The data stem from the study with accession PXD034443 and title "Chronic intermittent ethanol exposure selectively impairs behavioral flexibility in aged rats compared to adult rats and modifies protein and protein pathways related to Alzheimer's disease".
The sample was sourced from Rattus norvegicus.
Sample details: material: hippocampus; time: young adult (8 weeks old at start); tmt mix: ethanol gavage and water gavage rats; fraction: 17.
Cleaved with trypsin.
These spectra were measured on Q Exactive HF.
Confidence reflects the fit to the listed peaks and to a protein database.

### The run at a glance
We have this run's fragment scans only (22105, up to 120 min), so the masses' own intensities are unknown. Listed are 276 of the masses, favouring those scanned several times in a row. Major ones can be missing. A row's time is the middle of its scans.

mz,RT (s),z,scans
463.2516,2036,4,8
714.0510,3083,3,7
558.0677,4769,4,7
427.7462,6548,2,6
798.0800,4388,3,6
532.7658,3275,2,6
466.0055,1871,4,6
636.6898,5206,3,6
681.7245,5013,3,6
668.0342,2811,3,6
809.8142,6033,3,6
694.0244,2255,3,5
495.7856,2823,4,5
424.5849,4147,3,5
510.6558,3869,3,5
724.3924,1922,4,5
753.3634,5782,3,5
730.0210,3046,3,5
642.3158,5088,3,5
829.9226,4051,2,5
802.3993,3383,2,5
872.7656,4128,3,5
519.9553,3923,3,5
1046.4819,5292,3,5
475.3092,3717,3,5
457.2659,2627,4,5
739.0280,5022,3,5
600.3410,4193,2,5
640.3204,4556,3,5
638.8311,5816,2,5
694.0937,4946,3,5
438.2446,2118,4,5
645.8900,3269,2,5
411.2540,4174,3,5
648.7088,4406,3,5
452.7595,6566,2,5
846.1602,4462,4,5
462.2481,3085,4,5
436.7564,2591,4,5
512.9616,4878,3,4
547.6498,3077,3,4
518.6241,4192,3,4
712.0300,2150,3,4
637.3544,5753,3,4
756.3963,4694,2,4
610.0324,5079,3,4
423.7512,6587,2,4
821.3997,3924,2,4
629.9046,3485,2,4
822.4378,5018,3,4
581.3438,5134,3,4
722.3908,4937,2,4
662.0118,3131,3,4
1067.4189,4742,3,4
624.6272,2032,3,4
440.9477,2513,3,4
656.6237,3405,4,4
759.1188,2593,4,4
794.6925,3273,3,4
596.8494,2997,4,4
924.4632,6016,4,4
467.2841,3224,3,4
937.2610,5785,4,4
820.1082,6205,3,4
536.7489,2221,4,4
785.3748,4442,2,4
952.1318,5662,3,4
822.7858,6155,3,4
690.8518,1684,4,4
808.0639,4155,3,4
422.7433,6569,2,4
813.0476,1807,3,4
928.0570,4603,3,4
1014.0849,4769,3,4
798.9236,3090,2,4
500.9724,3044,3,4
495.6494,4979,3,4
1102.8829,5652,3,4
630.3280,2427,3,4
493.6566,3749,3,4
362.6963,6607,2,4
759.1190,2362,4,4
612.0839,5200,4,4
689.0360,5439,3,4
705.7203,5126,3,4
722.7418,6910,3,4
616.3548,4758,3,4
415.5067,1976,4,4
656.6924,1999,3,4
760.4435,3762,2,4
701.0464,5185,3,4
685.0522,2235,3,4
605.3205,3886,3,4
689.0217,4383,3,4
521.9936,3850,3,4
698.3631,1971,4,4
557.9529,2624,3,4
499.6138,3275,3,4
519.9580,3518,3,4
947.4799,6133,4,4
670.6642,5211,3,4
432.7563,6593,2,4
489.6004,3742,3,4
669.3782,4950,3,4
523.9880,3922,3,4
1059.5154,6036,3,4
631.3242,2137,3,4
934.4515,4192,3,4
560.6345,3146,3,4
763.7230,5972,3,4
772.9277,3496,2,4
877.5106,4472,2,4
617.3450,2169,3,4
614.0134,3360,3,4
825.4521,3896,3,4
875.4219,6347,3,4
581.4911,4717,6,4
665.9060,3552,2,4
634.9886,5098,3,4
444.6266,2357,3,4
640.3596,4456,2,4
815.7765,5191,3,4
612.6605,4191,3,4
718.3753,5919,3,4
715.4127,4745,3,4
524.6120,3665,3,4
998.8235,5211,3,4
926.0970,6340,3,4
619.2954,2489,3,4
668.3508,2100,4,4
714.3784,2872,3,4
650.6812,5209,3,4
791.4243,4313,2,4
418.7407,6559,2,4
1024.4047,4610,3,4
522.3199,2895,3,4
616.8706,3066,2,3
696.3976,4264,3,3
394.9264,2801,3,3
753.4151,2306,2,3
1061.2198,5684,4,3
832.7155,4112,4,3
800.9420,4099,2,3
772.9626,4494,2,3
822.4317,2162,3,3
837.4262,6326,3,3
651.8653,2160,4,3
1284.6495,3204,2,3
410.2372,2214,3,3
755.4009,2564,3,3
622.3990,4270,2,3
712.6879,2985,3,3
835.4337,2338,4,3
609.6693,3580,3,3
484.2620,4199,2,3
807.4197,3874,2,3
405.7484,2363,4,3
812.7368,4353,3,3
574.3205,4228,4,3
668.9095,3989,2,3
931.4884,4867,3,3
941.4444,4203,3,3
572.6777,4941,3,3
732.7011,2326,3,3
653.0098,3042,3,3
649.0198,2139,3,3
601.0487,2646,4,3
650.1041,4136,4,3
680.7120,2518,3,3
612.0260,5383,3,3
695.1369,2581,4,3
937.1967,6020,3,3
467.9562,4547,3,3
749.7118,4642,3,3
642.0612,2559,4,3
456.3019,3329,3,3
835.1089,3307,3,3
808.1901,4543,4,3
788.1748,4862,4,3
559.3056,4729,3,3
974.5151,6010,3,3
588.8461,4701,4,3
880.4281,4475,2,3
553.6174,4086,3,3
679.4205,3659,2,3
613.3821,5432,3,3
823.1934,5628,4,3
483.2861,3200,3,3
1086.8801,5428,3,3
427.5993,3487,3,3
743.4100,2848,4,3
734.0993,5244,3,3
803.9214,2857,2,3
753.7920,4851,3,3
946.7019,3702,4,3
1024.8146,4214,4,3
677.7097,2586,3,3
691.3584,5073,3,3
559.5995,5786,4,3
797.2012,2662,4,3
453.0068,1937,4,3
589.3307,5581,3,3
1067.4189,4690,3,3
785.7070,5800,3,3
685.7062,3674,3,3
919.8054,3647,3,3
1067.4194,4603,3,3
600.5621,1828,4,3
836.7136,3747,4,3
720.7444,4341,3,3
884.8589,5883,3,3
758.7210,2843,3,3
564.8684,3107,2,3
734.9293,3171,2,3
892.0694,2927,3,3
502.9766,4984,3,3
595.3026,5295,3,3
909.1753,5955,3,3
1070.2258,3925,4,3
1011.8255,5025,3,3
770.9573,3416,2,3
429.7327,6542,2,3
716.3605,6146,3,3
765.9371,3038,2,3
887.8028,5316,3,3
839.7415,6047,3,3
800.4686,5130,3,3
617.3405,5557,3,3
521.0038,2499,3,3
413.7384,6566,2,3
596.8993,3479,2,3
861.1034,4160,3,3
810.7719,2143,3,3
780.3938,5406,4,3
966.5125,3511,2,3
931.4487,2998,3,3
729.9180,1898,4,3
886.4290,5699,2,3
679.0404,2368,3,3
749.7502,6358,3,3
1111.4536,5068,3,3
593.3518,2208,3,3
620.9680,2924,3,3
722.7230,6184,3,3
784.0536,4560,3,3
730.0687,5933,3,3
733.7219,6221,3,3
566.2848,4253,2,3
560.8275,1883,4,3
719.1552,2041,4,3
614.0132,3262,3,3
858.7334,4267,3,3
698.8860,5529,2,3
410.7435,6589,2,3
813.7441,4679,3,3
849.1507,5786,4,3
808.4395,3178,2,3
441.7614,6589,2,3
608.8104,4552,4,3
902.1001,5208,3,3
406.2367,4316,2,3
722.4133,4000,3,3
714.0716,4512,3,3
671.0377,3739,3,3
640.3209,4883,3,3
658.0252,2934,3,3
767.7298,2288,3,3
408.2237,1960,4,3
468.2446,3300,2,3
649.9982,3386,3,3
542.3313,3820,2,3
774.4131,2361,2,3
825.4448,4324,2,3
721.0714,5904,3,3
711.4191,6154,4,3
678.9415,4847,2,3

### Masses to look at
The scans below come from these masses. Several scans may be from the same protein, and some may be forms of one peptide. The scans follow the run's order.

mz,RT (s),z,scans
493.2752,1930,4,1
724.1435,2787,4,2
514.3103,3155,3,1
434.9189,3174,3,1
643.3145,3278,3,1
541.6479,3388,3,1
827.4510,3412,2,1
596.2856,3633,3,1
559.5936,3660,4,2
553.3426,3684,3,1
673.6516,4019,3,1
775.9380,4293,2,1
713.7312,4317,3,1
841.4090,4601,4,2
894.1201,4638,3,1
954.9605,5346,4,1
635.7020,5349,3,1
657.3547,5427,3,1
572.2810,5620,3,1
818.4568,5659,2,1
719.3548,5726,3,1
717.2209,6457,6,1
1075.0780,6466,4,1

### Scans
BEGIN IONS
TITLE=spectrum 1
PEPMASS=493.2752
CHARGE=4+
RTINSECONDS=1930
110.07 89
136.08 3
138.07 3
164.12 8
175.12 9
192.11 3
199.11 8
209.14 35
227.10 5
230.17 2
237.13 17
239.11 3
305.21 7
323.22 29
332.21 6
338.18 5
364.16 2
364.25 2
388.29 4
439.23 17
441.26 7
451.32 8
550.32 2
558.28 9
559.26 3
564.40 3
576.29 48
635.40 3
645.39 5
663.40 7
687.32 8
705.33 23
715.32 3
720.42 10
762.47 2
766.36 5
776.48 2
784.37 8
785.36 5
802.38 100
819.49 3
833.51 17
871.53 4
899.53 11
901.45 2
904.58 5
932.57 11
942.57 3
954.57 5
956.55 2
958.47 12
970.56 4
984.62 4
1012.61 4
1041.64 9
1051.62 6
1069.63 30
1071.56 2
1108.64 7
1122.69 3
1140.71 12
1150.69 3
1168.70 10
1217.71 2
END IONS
Sequence: (+304.21)-HVLSGTLGVPEHTYR
Confidence in the match: confident, 99%
Could also be: n/a
Peak annotations: 175.12 -> y1, 338.18 -> y2, 439.23 -> y3, 576.29 -> y4, 705.33 -> y5, 802.38 -> y6, 901.45 -> y7, 958.47 -> y8, 1071.56 -> y9, 899.53 -> b6, 1012.61 -> b7, 1069.63 -> b8, 1168.70 -> b9, 558.28 -> y4-H2O, 559.26 -> y4-NH3, 687.32 -> y5-H2O, 784.37 -> y6-H2O, 785.36 -> y6-NH3, 441.26 -> b6-H2O 2+, 1051.62 -> b8-H2O, 1150.69 -> b9-H2O, 871.53 -> a6, 984.62 -> a7, 1041.64 -> a8, 1140.71 -> a9, 199.11 -> int(PE-CO), 227.10 -> int(PE), 239.11 -> int(HT), 364.16 -> int(PEH), 110.07 -> immonium H, 136.08 -> immonium Y, 305.21 -> cleaved tag

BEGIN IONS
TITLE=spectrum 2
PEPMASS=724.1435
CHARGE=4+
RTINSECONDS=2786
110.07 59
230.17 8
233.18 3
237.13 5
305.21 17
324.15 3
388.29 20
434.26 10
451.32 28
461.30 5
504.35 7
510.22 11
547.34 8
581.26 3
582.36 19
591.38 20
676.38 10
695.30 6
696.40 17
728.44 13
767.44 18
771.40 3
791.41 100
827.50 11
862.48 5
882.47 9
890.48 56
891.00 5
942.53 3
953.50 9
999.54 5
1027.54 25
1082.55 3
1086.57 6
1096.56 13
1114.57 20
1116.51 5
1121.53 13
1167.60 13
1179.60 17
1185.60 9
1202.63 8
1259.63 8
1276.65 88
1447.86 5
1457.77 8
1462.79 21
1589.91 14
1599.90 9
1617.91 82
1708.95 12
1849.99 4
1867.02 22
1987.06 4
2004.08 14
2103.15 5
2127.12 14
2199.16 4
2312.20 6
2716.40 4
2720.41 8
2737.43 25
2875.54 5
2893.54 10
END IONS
Sequence: (+304.21)-ELEDVHSAK(+304.21)PPEADANMK(+304.21)
Confidence in the match: confident, 99%
Could also be: n/a
Peak annotations: 451.32 -> y1, 582.36 -> y2, 696.40 -> y3, 767.44 -> y4, 882.47 -> y5, 953.50 -> y6, 1082.55 -> y7, 1179.60 -> y8, 1276.65 -> y9, 1708.95 -> y10, 1867.02 -> y12, 2004.08 -> y13, 2103.15 -> y14, 434.26 -> b1, 547.34 -> b2, 676.38 -> b3, 791.41 -> b4, 890.48 -> b5, 1027.54 -> b6, 1114.57 -> b7, 1185.60 -> b8, 1617.91 -> b9, 2127.12 -> b14, 2312.20 -> b16, 771.40 -> b16 3+, 1259.63 -> y9-NH3, 1849.99 -> y12-NH3, 1987.06 -> y13-NH3, 1096.56 -> b7-H2O, 1167.60 -> b8-H2O, 1599.90 -> b9-H2O, 862.48 -> a5, 999.54 -> a6, 1086.57 -> a7, 1589.91 -> a9, 2893.54 -> p, 237.13 -> int(VH), 324.15 -> int(PPE), 504.35 -> int(AK(+304.21)), 510.22 -> int(PPEAD), 581.26 -> int(PPEADA), 591.38 -> int(SAK(+304.21)), 728.44 -> int(HSAK(+304.21)), 110.07 -> immonium H, 305.21 -> cleaved tag

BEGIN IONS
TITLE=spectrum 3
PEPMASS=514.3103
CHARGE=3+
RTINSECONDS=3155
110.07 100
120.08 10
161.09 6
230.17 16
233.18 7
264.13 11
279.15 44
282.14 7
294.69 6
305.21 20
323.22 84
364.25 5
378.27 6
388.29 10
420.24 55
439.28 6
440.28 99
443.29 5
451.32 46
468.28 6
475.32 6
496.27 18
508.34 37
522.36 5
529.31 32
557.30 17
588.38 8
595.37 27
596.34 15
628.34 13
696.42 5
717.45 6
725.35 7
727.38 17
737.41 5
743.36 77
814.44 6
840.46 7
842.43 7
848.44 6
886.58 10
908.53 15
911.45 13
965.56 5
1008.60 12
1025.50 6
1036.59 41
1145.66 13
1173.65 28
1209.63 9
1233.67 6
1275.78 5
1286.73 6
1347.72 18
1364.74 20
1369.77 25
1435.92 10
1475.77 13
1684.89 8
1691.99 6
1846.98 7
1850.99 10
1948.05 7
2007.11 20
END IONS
Sequence: (+304.21)-YQMIIHK(+304.21)
Confidence in the match: confident, 99%
Could also be: n/a
Peak annotations: 451.32 -> y1, 588.38 -> y2, 294.69 -> y2 2+, 468.28 -> b1, 596.34 -> b2, 727.38 -> b3, 840.46 -> b4, 440.28 -> a1, 110.07 -> immonium H, 305.21 -> cleaved tag

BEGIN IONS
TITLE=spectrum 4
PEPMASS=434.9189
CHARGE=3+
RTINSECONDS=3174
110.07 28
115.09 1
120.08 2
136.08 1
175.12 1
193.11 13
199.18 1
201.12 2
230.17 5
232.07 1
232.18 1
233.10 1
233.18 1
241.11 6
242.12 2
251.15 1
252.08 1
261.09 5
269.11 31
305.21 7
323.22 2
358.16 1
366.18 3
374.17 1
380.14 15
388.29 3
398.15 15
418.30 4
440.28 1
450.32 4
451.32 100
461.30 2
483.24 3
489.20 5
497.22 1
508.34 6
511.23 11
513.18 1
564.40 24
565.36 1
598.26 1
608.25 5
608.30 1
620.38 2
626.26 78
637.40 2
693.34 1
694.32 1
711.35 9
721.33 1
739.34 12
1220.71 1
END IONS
Sequence: HMEIDIIK(+304.21)
Confidence in the match: confident, 99%
Could also be: n/a
Peak annotations: 451.32 -> y1, 564.40 -> y2, 269.11 -> b2, 398.15 -> b3, 511.23 -> b4, 626.26 -> b5, 739.34 -> b6, 380.14 -> b3-H2O, 608.25 -> b5-H2O, 721.33 -> b6-H2O, 241.11 -> a2, 483.24 -> a4, 598.26 -> a5, 711.35 -> a6, 233.10 -> int(ME-CO), 261.09 -> int(ME), 358.16 -> int(EID), 374.17 -> int(MEI), 489.20 -> int(MEID), 110.07 -> immonium H, 305.21 -> cleaved tag

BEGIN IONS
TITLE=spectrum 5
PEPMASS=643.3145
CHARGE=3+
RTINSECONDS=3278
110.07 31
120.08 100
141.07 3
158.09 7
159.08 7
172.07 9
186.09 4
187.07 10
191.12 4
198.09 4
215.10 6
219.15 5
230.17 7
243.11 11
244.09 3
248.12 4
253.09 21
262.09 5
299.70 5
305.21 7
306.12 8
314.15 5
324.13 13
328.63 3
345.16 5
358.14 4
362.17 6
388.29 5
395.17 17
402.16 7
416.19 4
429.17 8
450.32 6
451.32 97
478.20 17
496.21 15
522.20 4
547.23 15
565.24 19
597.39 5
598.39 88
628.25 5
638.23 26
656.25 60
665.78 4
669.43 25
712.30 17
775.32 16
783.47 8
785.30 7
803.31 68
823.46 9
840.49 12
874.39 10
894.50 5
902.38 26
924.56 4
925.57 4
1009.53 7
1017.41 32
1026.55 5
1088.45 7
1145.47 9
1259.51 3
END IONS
Sequence: HDAATC(+57.02)FVDAGNAFK(+304.21)
Confidence in the match: confident, 99%
Could also be: n/a
Peak annotations: 451.32 -> y1, 598.39 -> y2, 299.70 -> y2 2+, 669.43 -> y3, 783.47 -> y4, 840.49 -> y5, 1026.55 -> y7, 253.09 -> b2, 324.13 -> b3, 395.17 -> b4, 198.09 -> b4 2+, 496.21 -> b5, 656.25 -> b6, 328.63 -> b6 2+, 803.31 -> b7, 402.16 -> b7 2+, 902.38 -> b8, 1017.41 -> b9, 1088.45 -> b10, 1145.47 -> b11, 1259.51 -> b12, 665.78 -> b13 2+, 823.46 -> y5-NH3, 894.50 -> y6-NH3, 1009.53 -> y7-NH3, 306.12 -> b3-H2O, 478.20 -> b5-H2O, 638.23 -> b6-H2O, 785.30 -> b7-H2O, 628.25 -> a6, 775.32 -> a7, 874.39 -> a8, 158.09 -> int(NA-CO), 159.08 -> int(DA-CO), 172.07 -> int(GN), 186.09 -> int(NA), 187.07 -> int(DA), 215.10 -> int(VD), 243.11 -> int(AGN), 244.09 -> int(DAG), 262.09 -> int(TC(+57.02)), 314.15 -> int(AGNA), 358.14 -> int(DAGN), 362.17 -> int(FVD), 522.20 -> int(C(+57.02)FVD), 110.07 -> immonium H, 120.08 -> immonium F, 305.21 -> cleaved tag

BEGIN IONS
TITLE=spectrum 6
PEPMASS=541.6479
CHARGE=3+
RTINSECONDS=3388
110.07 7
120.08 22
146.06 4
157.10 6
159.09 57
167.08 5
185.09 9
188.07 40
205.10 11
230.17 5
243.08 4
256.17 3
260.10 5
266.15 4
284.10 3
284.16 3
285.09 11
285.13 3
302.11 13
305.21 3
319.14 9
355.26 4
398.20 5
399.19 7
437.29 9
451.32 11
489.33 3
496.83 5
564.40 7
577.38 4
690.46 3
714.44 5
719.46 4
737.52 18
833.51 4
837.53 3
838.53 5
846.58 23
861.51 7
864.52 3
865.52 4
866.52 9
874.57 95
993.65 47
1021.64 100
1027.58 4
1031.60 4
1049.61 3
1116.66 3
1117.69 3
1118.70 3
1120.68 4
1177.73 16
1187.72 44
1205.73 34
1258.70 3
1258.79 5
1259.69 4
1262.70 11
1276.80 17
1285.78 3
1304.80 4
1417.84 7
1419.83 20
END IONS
Sequence: (+304.21)-K(+304.21)HFPSVNW
Confidence in the match: confident, 99%
Could also be: n/a
Peak annotations: 205.10 -> y1, 319.14 -> y2, 737.52 -> b1, 874.57 -> b2, 1021.64 -> b3, 1118.70 -> b4, 1205.73 -> b5, 1304.80 -> b6, 302.11 -> y2-NH3, 1187.72 -> b5-H2O, 846.58 -> a2, 993.65 -> a3, 1177.73 -> a5, 1276.80 -> a6, 157.10 -> int(PS-CO), 167.08 -> int(PS-H2O), 185.09 -> int(PS), 266.15 -> int(PSV-H2O), 284.16 -> int(PSV), 285.13 -> int(HF), 398.20 -> int(PSVN), 110.07 -> immonium H, 120.08 -> immonium F, 159.09 -> immonium W, 305.21 -> cleaved tag

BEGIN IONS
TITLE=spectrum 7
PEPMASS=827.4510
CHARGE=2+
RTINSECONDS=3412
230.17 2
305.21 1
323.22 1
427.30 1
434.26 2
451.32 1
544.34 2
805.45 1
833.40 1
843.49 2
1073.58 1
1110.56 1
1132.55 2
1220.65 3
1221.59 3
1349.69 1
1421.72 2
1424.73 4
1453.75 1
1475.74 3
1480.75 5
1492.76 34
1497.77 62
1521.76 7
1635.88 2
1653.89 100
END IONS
Sequence: (+304.21)-EFTEAVEAK(+304.21) plus a sodium ion in place of a proton (+21.982 Da), site not determined
Confidence in the match: possible, 40%
Could also be: n/a
Peak annotations: 451.32 -> y1, 843.49 -> y5, 1073.58 -> y7, 1220.65 -> y8, 434.26 -> b1, 1132.55 -> b7, 1653.89 -> p, 305.21 -> cleaved tag

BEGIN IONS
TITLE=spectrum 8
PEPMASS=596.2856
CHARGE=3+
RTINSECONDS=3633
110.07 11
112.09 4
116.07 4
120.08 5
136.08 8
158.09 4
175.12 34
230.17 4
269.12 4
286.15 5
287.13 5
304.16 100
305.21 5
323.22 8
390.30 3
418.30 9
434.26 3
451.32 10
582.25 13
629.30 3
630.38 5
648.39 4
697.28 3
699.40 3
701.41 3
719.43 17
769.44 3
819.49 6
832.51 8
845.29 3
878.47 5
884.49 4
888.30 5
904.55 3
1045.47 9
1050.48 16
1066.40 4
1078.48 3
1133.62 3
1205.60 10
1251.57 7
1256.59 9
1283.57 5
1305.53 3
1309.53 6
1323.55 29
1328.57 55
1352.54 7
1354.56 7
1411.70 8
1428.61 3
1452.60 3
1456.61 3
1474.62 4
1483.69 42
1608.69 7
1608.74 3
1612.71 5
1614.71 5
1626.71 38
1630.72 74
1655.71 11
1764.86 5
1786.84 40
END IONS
Sequence: (+304.21)-IYTSIGEDYDER + a sodium ion in place of a proton (+21.982 Da) (site open)
Confidence in the match: probable, 90%
Could also be: n/a
Peak annotations: 175.12 -> y1, 304.16 -> y2, 582.25 -> y4, 697.28 -> y5, 418.30 -> b1, 769.44 -> b4, 1205.60 -> b8, 1483.69 -> b10, 158.09 -> y1-NH3, 286.15 -> y2-H2O, 287.13 -> y2-NH3, 888.30 -> y7-NH3, 1352.54 -> y11-NH3, 390.30 -> a1, 1786.84 -> p, 112.09 -> immonium R-NH3, 136.08 -> immonium Y, 305.21 -> cleaved tag

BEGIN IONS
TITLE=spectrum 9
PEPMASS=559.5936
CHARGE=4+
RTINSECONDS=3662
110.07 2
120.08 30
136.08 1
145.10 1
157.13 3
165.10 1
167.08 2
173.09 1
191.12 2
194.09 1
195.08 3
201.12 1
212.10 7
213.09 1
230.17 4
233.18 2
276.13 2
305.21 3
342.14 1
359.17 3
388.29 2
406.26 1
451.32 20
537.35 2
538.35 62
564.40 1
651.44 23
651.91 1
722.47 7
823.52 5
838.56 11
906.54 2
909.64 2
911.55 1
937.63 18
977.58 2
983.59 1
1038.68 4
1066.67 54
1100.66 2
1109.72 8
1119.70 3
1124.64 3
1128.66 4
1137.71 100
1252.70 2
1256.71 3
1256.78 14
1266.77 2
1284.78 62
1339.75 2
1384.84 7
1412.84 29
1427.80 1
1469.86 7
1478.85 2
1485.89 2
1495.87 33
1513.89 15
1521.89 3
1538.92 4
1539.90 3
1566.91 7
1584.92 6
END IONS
Sequence: (+304.21)-TK(+304.21)VEAFQTAISK(+304.21)
Confidence in the match: confident, 99%
Could also be: n/a
Peak annotations: 451.32 -> y1, 538.35 -> y2, 651.44 -> y3, 722.47 -> y4, 823.52 -> y5, 406.26 -> b1, 838.56 -> b2, 937.63 -> b3, 1066.67 -> b4, 1137.71 -> b5, 1284.78 -> b6, 1412.84 -> b7, 1513.89 -> b8, 1584.92 -> b9, 906.54 -> y11-H2O 2+, 1119.70 -> b5-H2O, 1266.77 -> b6-H2O, 1495.87 -> b8-H2O, 1566.91 -> b9-H2O, 909.64 -> a3, 1038.68 -> a4, 1109.72 -> a5, 1256.78 -> a6, 1384.84 -> a7, 1485.89 -> a8, 145.10 -> int(TA-CO), 173.09 -> int(TA), 201.12 -> int(IS), 276.13 -> int(FQ), 120.08 -> immonium F, 305.21 -> cleaved tag

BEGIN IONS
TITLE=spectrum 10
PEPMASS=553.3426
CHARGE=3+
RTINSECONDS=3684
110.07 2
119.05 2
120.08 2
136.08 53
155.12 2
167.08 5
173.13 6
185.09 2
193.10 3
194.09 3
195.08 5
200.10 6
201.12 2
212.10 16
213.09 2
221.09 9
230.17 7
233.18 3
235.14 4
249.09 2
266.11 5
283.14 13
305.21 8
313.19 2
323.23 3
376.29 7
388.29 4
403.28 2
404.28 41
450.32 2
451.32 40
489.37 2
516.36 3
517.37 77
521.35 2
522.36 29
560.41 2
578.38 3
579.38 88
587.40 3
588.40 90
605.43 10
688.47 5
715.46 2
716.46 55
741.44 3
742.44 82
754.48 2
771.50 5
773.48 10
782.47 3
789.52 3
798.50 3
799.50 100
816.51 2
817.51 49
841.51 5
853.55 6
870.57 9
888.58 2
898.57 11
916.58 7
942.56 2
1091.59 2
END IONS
Sequence: (+304.21)-VIAQTVYGAK(+304.21)
Confidence in the match: confident, 99%
Could also be: n/a
Peak annotations: 451.32 -> y1, 522.36 -> y2, 579.38 -> y3, 742.44 -> y4, 841.51 -> y5, 942.56 -> y6, 404.28 -> b1, 517.37 -> b2, 588.40 -> b3, 716.46 -> b4, 817.51 -> b5, 916.58 -> b6, 799.50 -> b5-H2O, 898.57 -> b6-H2O, 376.29 -> a1, 489.37 -> a2, 560.41 -> a3, 688.47 -> a4, 789.52 -> a5, 888.58 -> a6, 173.13 -> int(TV-CO), 193.10 -> int(YG-CO), 200.10 -> int(AQ), 201.12 -> int(TV), 221.09 -> int(YG), 313.19 -> int(IAQ), 136.08 -> immonium Y, 305.21 -> cleaved tag

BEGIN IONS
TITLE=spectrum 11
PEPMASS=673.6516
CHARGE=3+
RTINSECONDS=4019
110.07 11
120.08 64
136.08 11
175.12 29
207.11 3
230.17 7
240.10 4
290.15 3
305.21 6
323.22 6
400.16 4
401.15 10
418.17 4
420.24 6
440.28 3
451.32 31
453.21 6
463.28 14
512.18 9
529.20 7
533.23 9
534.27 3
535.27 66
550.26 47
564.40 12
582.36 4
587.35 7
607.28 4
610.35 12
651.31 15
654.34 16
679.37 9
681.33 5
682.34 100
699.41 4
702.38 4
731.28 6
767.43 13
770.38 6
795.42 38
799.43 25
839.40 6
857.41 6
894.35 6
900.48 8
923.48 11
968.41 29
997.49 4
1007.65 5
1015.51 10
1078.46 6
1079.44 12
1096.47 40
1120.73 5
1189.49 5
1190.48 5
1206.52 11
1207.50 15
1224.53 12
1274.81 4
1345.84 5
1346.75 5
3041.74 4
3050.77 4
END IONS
Sequence: (+304.21)-DDFLQQN(-17.03)GYTPYDR
Confidence in the match: likely, 65%
Could also be: (+304.21)-DDFLQQ(-17.03)NGYTPYDR (unlikely, 5%)
Peak annotations (top candidate): 175.12 -> y1, 290.15 -> y2, 453.21 -> y3, 550.26 -> y4, 651.31 -> y5, 968.41 -> y8, 1096.47 -> y9, 1224.53 -> y10, 420.24 -> b1, 535.27 -> b2, 682.34 -> b3, 795.42 -> b4, 923.48 -> b5, 533.23 -> y4-NH3, 1078.46 -> y9-H2O, 1079.44 -> y9-NH3, 1206.52 -> y10-H2O, 1207.50 -> y10-NH3, 654.34 -> a3, 767.43 -> a4, 120.08 -> immonium F, 136.08 -> immonium Y, 305.21 -> cleaved tag

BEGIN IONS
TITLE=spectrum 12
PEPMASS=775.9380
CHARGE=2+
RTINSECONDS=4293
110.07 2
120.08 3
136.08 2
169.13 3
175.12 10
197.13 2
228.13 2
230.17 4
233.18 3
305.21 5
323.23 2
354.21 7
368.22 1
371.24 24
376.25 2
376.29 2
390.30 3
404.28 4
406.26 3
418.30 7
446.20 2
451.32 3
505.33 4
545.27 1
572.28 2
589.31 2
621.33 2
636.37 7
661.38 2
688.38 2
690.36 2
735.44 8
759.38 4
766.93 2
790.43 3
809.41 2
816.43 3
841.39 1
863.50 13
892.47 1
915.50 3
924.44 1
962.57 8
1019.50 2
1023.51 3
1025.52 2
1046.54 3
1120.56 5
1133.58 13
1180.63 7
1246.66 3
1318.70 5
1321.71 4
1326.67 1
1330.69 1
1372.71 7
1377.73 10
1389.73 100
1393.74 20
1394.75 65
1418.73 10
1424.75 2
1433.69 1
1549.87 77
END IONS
Sequence: (+304.21)-LSMVQVW(+31.99)PVR
Confidence in the match: probable, 90%
Could also be: n/a
Peak annotations: 175.12 -> y1, 371.24 -> y3, 589.31 -> y4, 688.38 -> y5, 816.43 -> y6, 915.50 -> y7, 1046.54 -> y8, 1133.58 -> y9, 418.30 -> b1, 505.33 -> b2, 636.37 -> b3, 735.44 -> b4, 863.50 -> b5, 962.57 -> b6, 1180.63 -> b7, 354.21 -> y3-NH3, 572.28 -> y4-NH3, 390.30 -> a1, 766.93 -> p-H2O 2+, 446.20 -> int(QVW(+31.99)), 545.27 -> int(VQVW(+31.99)), 305.21 -> cleaved tag

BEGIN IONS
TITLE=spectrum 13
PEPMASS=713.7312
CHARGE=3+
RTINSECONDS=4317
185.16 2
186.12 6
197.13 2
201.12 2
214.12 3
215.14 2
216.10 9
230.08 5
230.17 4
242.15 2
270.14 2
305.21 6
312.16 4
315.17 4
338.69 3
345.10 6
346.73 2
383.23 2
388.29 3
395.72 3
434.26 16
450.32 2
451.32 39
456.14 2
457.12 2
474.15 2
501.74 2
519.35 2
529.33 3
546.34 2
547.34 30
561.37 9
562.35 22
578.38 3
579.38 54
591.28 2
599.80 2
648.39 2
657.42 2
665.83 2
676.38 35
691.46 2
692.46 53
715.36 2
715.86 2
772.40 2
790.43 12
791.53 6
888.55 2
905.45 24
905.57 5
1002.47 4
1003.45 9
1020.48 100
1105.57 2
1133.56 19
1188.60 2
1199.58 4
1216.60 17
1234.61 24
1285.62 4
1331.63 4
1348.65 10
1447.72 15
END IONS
Sequence: not identified

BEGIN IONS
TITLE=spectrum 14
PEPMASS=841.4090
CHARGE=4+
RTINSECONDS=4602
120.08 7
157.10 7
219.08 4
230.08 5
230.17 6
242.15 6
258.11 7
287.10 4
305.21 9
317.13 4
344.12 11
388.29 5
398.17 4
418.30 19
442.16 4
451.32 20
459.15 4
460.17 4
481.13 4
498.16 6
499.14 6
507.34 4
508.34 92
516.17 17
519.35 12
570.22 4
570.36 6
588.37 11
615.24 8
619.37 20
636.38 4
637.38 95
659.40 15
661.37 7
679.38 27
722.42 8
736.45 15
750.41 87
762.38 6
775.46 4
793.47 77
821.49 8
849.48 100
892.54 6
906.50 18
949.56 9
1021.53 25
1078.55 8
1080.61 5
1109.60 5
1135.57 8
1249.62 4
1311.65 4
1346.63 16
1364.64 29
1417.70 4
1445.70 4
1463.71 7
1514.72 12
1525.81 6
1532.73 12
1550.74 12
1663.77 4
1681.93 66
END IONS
Sequence: (+304.21)-LTC(+57.02)AVGDGGNDVSMIQESDC(+57.02)GVGVEGK(+304.21)
Confidence in the match: confident, 99%
Could also be: n/a
Peak annotations: 451.32 -> y1, 508.34 -> y2, 637.38 -> y3, 736.45 -> y4, 793.47 -> y5, 892.54 -> y6, 949.56 -> y7, 1109.60 -> y8, 1311.65 -> y10, 418.30 -> b1, 519.35 -> b2, 679.38 -> b3, 750.41 -> b4, 849.48 -> b5, 906.50 -> b6, 1021.53 -> b7, 1078.55 -> b8, 1135.57 -> b9, 1249.62 -> b10, 1364.64 -> b11, 1463.71 -> b12, 1550.74 -> b13, 619.37 -> y3-H2O, 775.46 -> y5-H2O, 661.37 -> b3-H2O, 1346.63 -> b11-H2O, 1445.70 -> b12-H2O, 1532.73 -> b13-H2O, 1663.77 -> b14-H2O, 722.42 -> a4, 821.49 -> a5, 157.10 -> int(VG), 219.08 -> int(SM), 230.08 -> int(ND), 242.15 -> int(IQ), 258.11 -> int(QE), 287.10 -> int(GND), 317.13 -> int(C(+57.02)GV), 344.12 -> int(DGGN), 460.17 -> int(QESD), 305.21 -> cleaved tag

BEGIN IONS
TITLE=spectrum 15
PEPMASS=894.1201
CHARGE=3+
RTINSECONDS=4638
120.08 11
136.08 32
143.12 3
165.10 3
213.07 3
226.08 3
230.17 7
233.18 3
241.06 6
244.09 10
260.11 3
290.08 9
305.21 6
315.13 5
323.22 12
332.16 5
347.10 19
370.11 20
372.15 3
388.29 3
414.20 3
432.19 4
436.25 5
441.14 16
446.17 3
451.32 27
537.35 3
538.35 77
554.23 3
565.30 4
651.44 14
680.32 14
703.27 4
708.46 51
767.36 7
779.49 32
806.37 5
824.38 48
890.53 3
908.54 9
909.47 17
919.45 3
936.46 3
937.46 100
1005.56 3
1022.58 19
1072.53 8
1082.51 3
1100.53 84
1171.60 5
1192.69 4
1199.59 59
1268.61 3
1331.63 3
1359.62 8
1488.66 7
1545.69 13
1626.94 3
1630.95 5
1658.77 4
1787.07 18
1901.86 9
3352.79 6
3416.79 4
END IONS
Sequence: (+304.21)-MEDSGIYVC(+57.02)EGINEAGISK(+304.21)
Confidence in the match: confident, 99%
Could also be: n/a
Peak annotations: 451.32 -> y1, 538.35 -> y2, 651.44 -> y3, 708.46 -> y4, 779.49 -> y5, 908.54 -> y6, 1022.58 -> y7, 1192.69 -> y9, 436.25 -> b1, 565.30 -> b2, 680.32 -> b3, 767.36 -> b4, 824.38 -> b5, 937.46 -> b6, 1100.53 -> b7, 1199.59 -> b8, 1359.62 -> b9, 1488.66 -> b10, 1545.69 -> b11, 1658.77 -> b12, 1901.86 -> b14, 890.53 -> y6-H2O, 1005.56 -> y7-NH3, 806.37 -> b5-H2O, 919.45 -> b6-H2O, 1082.51 -> b7-H2O, 909.47 -> a6, 1072.53 -> a7, 1171.60 -> a8, 1331.63 -> a9, 226.08 -> int(NE-H2O), 244.09 -> int(NE), 260.11 -> int(VC(+57.02)), 290.08 -> int(C(+57.02)E), 315.13 -> int(NEA), 347.10 -> int(C(+57.02)EG), 372.15 -> int(NEAG), 414.20 -> int(EGIN), 446.17 -> int(VC(+57.02)EG), 136.08 -> immonium Y, 305.21 -> cleaved tag

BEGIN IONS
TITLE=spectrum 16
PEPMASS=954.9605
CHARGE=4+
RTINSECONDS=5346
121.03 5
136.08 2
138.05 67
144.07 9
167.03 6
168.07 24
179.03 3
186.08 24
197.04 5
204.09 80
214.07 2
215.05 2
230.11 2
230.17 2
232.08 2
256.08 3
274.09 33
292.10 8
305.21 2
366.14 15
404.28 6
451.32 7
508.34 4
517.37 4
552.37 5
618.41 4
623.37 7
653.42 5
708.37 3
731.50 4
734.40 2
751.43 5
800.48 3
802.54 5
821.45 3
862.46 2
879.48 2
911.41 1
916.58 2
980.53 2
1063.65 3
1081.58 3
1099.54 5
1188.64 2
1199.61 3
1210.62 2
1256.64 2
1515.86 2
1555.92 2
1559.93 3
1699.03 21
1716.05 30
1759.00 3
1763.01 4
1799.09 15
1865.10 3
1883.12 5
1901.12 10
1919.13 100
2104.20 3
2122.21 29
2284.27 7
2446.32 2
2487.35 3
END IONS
Sequence: (+304.21)-VLTLAN(+2100.76)FTTK(+304.21)
Confidence in the match: probable, 90%
Could also be: n/a
Peak annotations: 451.32 -> y1, 552.37 -> y2, 653.42 -> y3, 800.48 -> y4, 404.28 -> b1, 517.37 -> b2, 618.41 -> b3, 731.50 -> b4, 802.54 -> b5, 916.58 -> b6, 1063.65 -> b7, 138.05 -> ox HexNAc fragment, 144.07 -> ox HexNAc fragment, 168.07 -> ox HexNAc-2H2O, 186.08 -> ox HexNAc-H2O, 204.09 -> ox HexNAc, 274.09 -> ox NeuAc-H2O, 292.10 -> ox NeuAc, 366.14 -> ox HexHexNAc, 1716.05 -> Y0, 1919.13 -> Y1, 2122.21 -> Y2, 2284.27 -> Y3, 2446.32 -> Y4, 305.21 -> cleaved tag

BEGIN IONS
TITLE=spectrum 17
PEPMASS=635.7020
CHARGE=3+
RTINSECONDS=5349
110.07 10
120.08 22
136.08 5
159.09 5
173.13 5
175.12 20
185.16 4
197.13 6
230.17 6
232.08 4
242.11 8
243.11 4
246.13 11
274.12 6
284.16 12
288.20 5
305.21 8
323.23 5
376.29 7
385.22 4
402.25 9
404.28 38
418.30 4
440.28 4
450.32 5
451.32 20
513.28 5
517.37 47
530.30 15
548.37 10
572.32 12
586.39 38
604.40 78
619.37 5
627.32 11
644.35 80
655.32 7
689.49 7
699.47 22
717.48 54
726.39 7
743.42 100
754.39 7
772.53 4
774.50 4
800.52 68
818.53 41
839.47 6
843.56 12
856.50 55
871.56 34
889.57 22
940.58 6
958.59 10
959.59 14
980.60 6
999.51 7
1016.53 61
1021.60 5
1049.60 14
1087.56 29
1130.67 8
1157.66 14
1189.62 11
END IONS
Sequence: (+304.21)-VISLTAC(+57.02)LVNQNLR
Confidence in the match: confident, 99%
Could also be: n/a
Peak annotations: 175.12 -> y1, 288.20 -> y2, 402.25 -> y3, 530.30 -> y4, 644.35 -> y5, 743.42 -> y6, 856.50 -> y7, 1016.53 -> y8, 1087.56 -> y9, 404.28 -> b1, 517.37 -> b2, 604.40 -> b3, 717.48 -> b4, 818.53 -> b5, 889.57 -> b6, 1049.60 -> b7, 385.22 -> y3-NH3, 513.28 -> y4-NH3, 627.32 -> y5-NH3, 726.39 -> y6-NH3, 839.47 -> y7-NH3, 999.51 -> y8-NH3, 586.39 -> b3-H2O, 699.47 -> b4-H2O, 800.52 -> b5-H2O, 871.56 -> b6-H2O, 376.29 -> a1, 689.49 -> a4, 1021.60 -> a7, 232.08 -> int(AC(+57.02)), 243.11 -> int(NQ), 246.13 -> int(C(+57.02)L-CO), 274.12 -> int(C(+57.02)L), 305.21 -> cleaved tag

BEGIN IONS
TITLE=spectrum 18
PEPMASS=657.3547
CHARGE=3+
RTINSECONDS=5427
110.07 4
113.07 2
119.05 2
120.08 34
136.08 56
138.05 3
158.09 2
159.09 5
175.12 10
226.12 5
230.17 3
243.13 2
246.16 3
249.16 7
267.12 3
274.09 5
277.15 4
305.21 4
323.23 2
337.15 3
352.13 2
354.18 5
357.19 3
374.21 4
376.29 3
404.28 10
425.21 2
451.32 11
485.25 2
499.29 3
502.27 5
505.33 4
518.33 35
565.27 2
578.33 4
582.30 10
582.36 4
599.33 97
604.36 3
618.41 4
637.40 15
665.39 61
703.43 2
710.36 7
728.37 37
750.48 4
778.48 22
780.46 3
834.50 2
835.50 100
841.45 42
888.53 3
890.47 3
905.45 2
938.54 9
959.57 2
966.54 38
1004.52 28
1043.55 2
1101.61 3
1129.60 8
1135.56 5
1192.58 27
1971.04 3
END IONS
Sequence: (+304.21)-VNFLGMYLEPQQAR
Confidence in the match: confident, 99%
Could also be: n/a
Peak annotations: 175.12 -> y1, 246.16 -> y2, 374.21 -> y3, 502.27 -> y4, 599.33 -> y5, 728.37 -> y6, 841.45 -> y7, 1004.52 -> y8, 1135.56 -> y9, 1192.58 -> y10, 404.28 -> b1, 518.33 -> b2, 665.39 -> b3, 778.48 -> b4, 835.50 -> b5, 966.54 -> b6, 1129.60 -> b7, 158.09 -> y1-NH3, 357.19 -> y3-NH3, 485.25 -> y4-NH3, 582.30 -> y5-NH3, 710.36 -> y6-H2O, 376.29 -> a1, 637.40 -> a3, 750.48 -> a4, 938.54 -> a6, 1101.61 -> a7, 226.12 -> int(PQ), 243.13 -> int(LE), 249.16 -> int(YL-CO), 277.15 -> int(YL), 352.13 -> int(GMY), 354.18 -> int(PQQ), 425.21 -> int(PQQA), 120.08 -> immonium F, 136.08 -> immonium Y, 305.21 -> cleaved tag

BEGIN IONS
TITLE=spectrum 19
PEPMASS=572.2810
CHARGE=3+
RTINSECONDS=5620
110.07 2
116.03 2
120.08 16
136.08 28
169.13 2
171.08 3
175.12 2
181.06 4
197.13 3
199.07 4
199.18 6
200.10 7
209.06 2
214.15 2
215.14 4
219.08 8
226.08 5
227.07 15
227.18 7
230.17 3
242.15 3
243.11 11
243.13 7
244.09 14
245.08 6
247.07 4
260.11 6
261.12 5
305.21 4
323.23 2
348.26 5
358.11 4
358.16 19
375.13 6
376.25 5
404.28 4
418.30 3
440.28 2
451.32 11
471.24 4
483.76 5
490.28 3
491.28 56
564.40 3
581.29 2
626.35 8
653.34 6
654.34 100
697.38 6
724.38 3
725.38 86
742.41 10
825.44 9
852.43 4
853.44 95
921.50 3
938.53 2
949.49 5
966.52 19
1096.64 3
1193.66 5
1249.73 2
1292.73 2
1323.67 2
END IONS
Sequence: (+304.21)-ADYAQLLEDMQN
Confidence in the match: confident, 99%
Could also be: n/a
Peak annotations: 261.12 -> y2, 376.25 -> b1, 491.28 -> b2, 654.34 -> b3, 725.38 -> b4, 853.44 -> b5, 966.52 -> b6, 1323.67 -> b9, 116.03 -> y1-NH3, 243.11 -> y2-H2O, 244.09 -> y2-NH3, 375.13 -> y3-NH3, 949.49 -> b6-NH3, 348.26 -> a1, 626.35 -> a3, 697.38 -> a4, 825.44 -> a5, 938.53 -> a6, 199.18 -> int(LL-CO), 200.10 -> int(AQ), 214.15 -> int(QL-CO), 215.14 -> int(LE-CO), 219.08 -> int(DM-CO), 227.07 -> int(ED-H2O), 227.18 -> int(LL), 242.15 -> int(QL), 243.13 -> int(LE), 245.08 -> int(ED), 247.07 -> int(DM), 260.11 -> int(MQ), 358.16 -> int(LED), 471.24 -> int(LLED), 136.08 -> immonium Y, 305.21 -> cleaved tag

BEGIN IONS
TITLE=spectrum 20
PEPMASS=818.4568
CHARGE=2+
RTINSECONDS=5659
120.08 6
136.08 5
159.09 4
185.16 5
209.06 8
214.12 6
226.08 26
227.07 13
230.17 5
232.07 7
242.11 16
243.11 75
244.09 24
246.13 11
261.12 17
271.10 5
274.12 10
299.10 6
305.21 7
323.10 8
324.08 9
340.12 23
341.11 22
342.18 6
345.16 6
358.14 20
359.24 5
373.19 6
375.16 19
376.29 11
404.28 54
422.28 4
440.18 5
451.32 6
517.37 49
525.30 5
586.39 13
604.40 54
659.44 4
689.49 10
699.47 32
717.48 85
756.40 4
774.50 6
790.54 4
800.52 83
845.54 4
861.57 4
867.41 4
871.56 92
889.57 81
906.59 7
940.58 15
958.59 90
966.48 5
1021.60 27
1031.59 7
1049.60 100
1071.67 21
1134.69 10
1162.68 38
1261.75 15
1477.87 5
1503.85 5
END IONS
Compared with scan 17, the neutral mass is about 269.19 Da lighter. The peaks in common include scan 17's b1, b2, b3, b4, b6 and b7. Shifted by that mass: that scan's y4 to 261.12 (y2 here), y5 to 375.16 (y3 here).
Sequence: (+304.21)-VISLTAC(+57.02)LVNQN
Confidence in the match: confident, 99%
Could also be: n/a
Peak annotations: 261.12 -> y2, 375.16 -> y3, 404.28 -> b1, 517.37 -> b2, 604.40 -> b3, 717.48 -> b4, 889.57 -> b6, 1049.60 -> b7, 1162.68 -> b8, 1261.75 -> b9, 1503.85 -> b11, 243.11 -> y2-H2O, 244.09 -> y2-NH3, 358.14 -> y3-NH3, 586.39 -> b3-H2O, 699.47 -> b4-H2O, 800.52 -> b5-H2O, 871.56 -> b6-H2O, 1031.59 -> b7-H2O, 376.29 -> a1, 689.49 -> a4, 861.57 -> a6, 1021.60 -> a7, 1134.69 -> a8, 214.12 -> int(VN), 232.07 -> int(AC(+57.02)), 246.13 -> int(C(+57.02)L-CO), 274.12 -> int(C(+57.02)L), 342.18 -> int(VNQ), 345.16 -> int(AC(+57.02)L), 373.19 -> int(C(+57.02)LV), 305.21 -> cleaved tag

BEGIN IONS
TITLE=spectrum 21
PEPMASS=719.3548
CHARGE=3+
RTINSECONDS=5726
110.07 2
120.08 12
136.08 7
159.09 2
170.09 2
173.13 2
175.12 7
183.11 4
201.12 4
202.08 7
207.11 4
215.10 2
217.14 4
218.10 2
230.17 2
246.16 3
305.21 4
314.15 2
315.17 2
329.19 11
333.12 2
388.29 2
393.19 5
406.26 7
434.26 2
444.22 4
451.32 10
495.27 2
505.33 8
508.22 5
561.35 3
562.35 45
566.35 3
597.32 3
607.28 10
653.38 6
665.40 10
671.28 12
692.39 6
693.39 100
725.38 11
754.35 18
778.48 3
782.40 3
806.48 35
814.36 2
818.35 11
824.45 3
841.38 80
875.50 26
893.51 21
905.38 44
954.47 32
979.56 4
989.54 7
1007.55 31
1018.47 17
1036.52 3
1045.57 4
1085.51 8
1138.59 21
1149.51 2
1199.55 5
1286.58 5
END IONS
Sequence: (+304.21)-TVGMLSNMISFYDM(+15.99)AR
Confidence in the match: confident, 99%
Could also be: n/a
Peak annotations: 175.12 -> y1, 246.16 -> y2, 393.19 -> y3, 508.22 -> y4, 671.28 -> y5, 818.35 -> y6, 905.38 -> y7, 1018.47 -> y8, 1149.51 -> y9, 406.26 -> b1, 505.33 -> b2, 562.35 -> b3, 693.39 -> b4, 806.48 -> b5, 893.51 -> b6, 1007.55 -> b7, 1138.59 -> b8, 329.19 -> y3-CH4SO, 444.22 -> y4-CH4SO, 607.28 -> y5-CH4SO, 754.35 -> y6-CH4SO, 841.38 -> y7-CH4SO, 954.47 -> y8-CH4SO, 1085.51 -> y9-CH4SO, 1199.55 -> y10-CH4SO, 1286.58 -> y11-CH4SO, 875.50 -> b6-H2O, 989.54 -> b7-H2O, 665.40 -> a4, 778.48 -> a5, 979.56 -> a7, 173.13 -> int(LS-CO), 183.11 -> int(LS-H2O), 201.12 -> int(LS), 202.08 -> int(SN), 315.17 -> int(LSN), 333.12 -> int(SNM), 120.08 -> immonium F, 136.08 -> immonium Y, 305.21 -> cleaved tag

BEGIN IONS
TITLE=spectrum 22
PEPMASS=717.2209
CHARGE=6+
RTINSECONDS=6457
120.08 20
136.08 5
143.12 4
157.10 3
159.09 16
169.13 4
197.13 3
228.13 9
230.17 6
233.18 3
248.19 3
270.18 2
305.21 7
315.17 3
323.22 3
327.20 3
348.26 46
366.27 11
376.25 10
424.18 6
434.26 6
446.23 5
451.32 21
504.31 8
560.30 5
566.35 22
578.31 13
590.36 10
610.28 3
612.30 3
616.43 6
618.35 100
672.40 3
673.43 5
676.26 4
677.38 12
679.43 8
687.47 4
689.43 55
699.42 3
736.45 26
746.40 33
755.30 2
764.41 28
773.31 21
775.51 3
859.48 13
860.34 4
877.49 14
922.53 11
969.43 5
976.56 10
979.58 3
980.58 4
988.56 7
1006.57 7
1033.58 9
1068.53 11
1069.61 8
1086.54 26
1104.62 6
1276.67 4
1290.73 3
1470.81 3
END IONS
Sequence: (+304.21)-EGSVSIVGAVSPPGGDFSDPVTSATLGIVQVFWGLDK(+304.21) via the M+1 peak
Confidence in the match: probable, 90%
Could also be: n/a
Peak annotations: 451.32 -> y1, 566.35 -> y2, 679.43 -> y3, 736.45 -> y4, 922.53 -> y5, 1069.61 -> y6, 434.26 -> b1, 578.31 -> b3, 677.38 -> b4, 764.41 -> b5, 877.49 -> b6, 976.56 -> b7, 1033.58 -> b8, 1104.62 -> b9, 1290.73 -> b11, 560.30 -> b3-H2O, 746.40 -> b5-H2O, 859.48 -> b6-H2O, 228.13 -> int(VGA), 270.18 -> int(IVG), 315.17 -> int(GAVS), 327.20 -> int(VQV), 424.18 -> int(PPGGD), 120.08 -> immonium F, 159.09 -> immonium W, 305.21 -> cleaved tag

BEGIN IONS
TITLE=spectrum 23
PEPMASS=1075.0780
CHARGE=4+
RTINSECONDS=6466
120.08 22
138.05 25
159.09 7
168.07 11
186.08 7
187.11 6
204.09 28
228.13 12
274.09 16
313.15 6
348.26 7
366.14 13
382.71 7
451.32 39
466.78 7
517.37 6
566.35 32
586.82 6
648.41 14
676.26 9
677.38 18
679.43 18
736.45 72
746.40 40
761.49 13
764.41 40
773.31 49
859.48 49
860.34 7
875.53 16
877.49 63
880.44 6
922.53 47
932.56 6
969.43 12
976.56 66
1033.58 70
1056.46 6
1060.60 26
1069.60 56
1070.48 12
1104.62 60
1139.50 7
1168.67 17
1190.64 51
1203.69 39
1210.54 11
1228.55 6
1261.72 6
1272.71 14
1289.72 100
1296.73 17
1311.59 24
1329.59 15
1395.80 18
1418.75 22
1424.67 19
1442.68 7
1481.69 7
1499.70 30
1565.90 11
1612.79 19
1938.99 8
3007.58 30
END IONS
Sequence: (+304.21)-EGSVSIVGAVSPPGGDFSDPVTSATLGIVQVFWGLDK(+304.21)
Confidence in the match: confident, 99%
Could also be: n/a
Peak annotations: 451.32 -> y1, 566.35 -> y2, 679.43 -> y3, 736.45 -> y4, 922.53 -> y5, 1069.60 -> y6, 1168.67 -> y7, 1296.73 -> y8, 1395.80 -> y9, 1565.90 -> y11, 3007.58 -> y26, 677.38 -> b4, 764.41 -> b5, 877.49 -> b6, 976.56 -> b7, 1033.58 -> b8, 1104.62 -> b9, 1203.69 -> b10, 746.40 -> b5-H2O, 859.48 -> b6-H2O, 1272.71 -> b11-H2O, 187.11 -> int(SV), 228.13 -> int(VQ), 120.08 -> immonium F, 159.09 -> immonium W

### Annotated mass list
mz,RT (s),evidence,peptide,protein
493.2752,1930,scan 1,(+304.21)-HVLSGTLGVPEHTYR,Thy1
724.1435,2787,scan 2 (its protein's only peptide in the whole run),(+304.21)-ELEDVHSAK(+304.21)PPEADANMK(+304.21),Elp4 (rests on one peptide)
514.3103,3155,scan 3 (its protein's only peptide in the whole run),(+304.21)-YQMIIHK(+304.21),Ate1 (rests on one peptide)
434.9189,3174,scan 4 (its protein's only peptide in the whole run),HMEIDIIK(+304.21),Vps26b (rests on one peptide)
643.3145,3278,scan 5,HDAATC(+57.02)FVDAGNAFK(+304.21),Napa
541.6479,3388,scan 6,(+304.21)-K(+304.21)HFPSVNW,Atp6v1a
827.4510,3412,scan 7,(+304.21)-EFTEAVEAK(+304.21) + a sodium ion in place of a proton (+21.982 Da) (site open) (only a guess),"Phb1, if the peptide is right"
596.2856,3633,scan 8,"(+304.21)-IYTSIGEDYDER and a sodium ion in place of a proton (+21.982 Da), position not fixed by the fragments",Phb1
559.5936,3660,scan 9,(+304.21)-TK(+304.21)VEAFQTAISK(+304.21),Psme2
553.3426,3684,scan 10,(+304.21)-VIAQTVYGAK(+304.21),Mthfd1l
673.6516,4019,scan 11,(+304.21)-DDFLQQN(-17.03)GYTPYDR (uncertain),"Atp6v1a, if the peptide is right"
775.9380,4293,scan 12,(+304.21)-LSMVQVW(+31.99)PVR,Atp6v1a
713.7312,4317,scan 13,no label,-
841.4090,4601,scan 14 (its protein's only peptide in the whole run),(+304.21)-LTC(+57.02)AVGDGGNDVSMIQESDC(+57.02)GVGVEGK(+304.21),Atp9a (rests on one peptide)
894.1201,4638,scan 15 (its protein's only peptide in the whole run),(+304.21)-MEDSGIYVC(+57.02)EGINEAGISK(+304.21),Vcam1 (rests on one peptide)
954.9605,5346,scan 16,(+304.21)-VLTLAN(+2100.76)FTTK(+304.21),Thy1
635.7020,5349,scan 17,(+304.21)-VISLTAC(+57.02)LVNQNLR,Thy1
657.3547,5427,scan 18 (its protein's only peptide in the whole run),(+304.21)-VNFLGMYLEPQQAR,Ace (rests on one peptide)
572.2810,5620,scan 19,(+304.21)-ADYAQLLEDMQN,Atp6v1a
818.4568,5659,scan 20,(+304.21)-VISLTAC(+57.02)LVNQN,Thy1
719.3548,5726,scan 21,(+304.21)-TVGMLSNMISFYDM(+15.99)AR,Atp6v1a
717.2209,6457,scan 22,(+304.21)-EGSVSIVGAVSPPGGDFSDPVTSATLGIVQVFWGLDK(+304.21) via the M+1 peak,Atp6v1a
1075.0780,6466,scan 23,(+304.21)-EGSVSIVGAVSPPGGDFSDPVTSATLGIVQVFWGLDK(+304.21),Atp6v1a

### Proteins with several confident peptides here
- Scans 1, 16, 17 and 20: 4 peptides of Thy-1 membrane glycoprotein (Thy1, P01830). These scans cover residues 22-35, 61-75 and 88-97 of its 161 residues.
- Scans 6, 12, 19, 21, 22 and 23: 5 peptides of V-type proton ATPase catalytic subunit A (Atp6v1a, A0A1W2Q641). These scans cover residues 249-258, 447-483, 489-496, 583-598 and 645-656 of its 663 residues. Scan 11 may belong here too.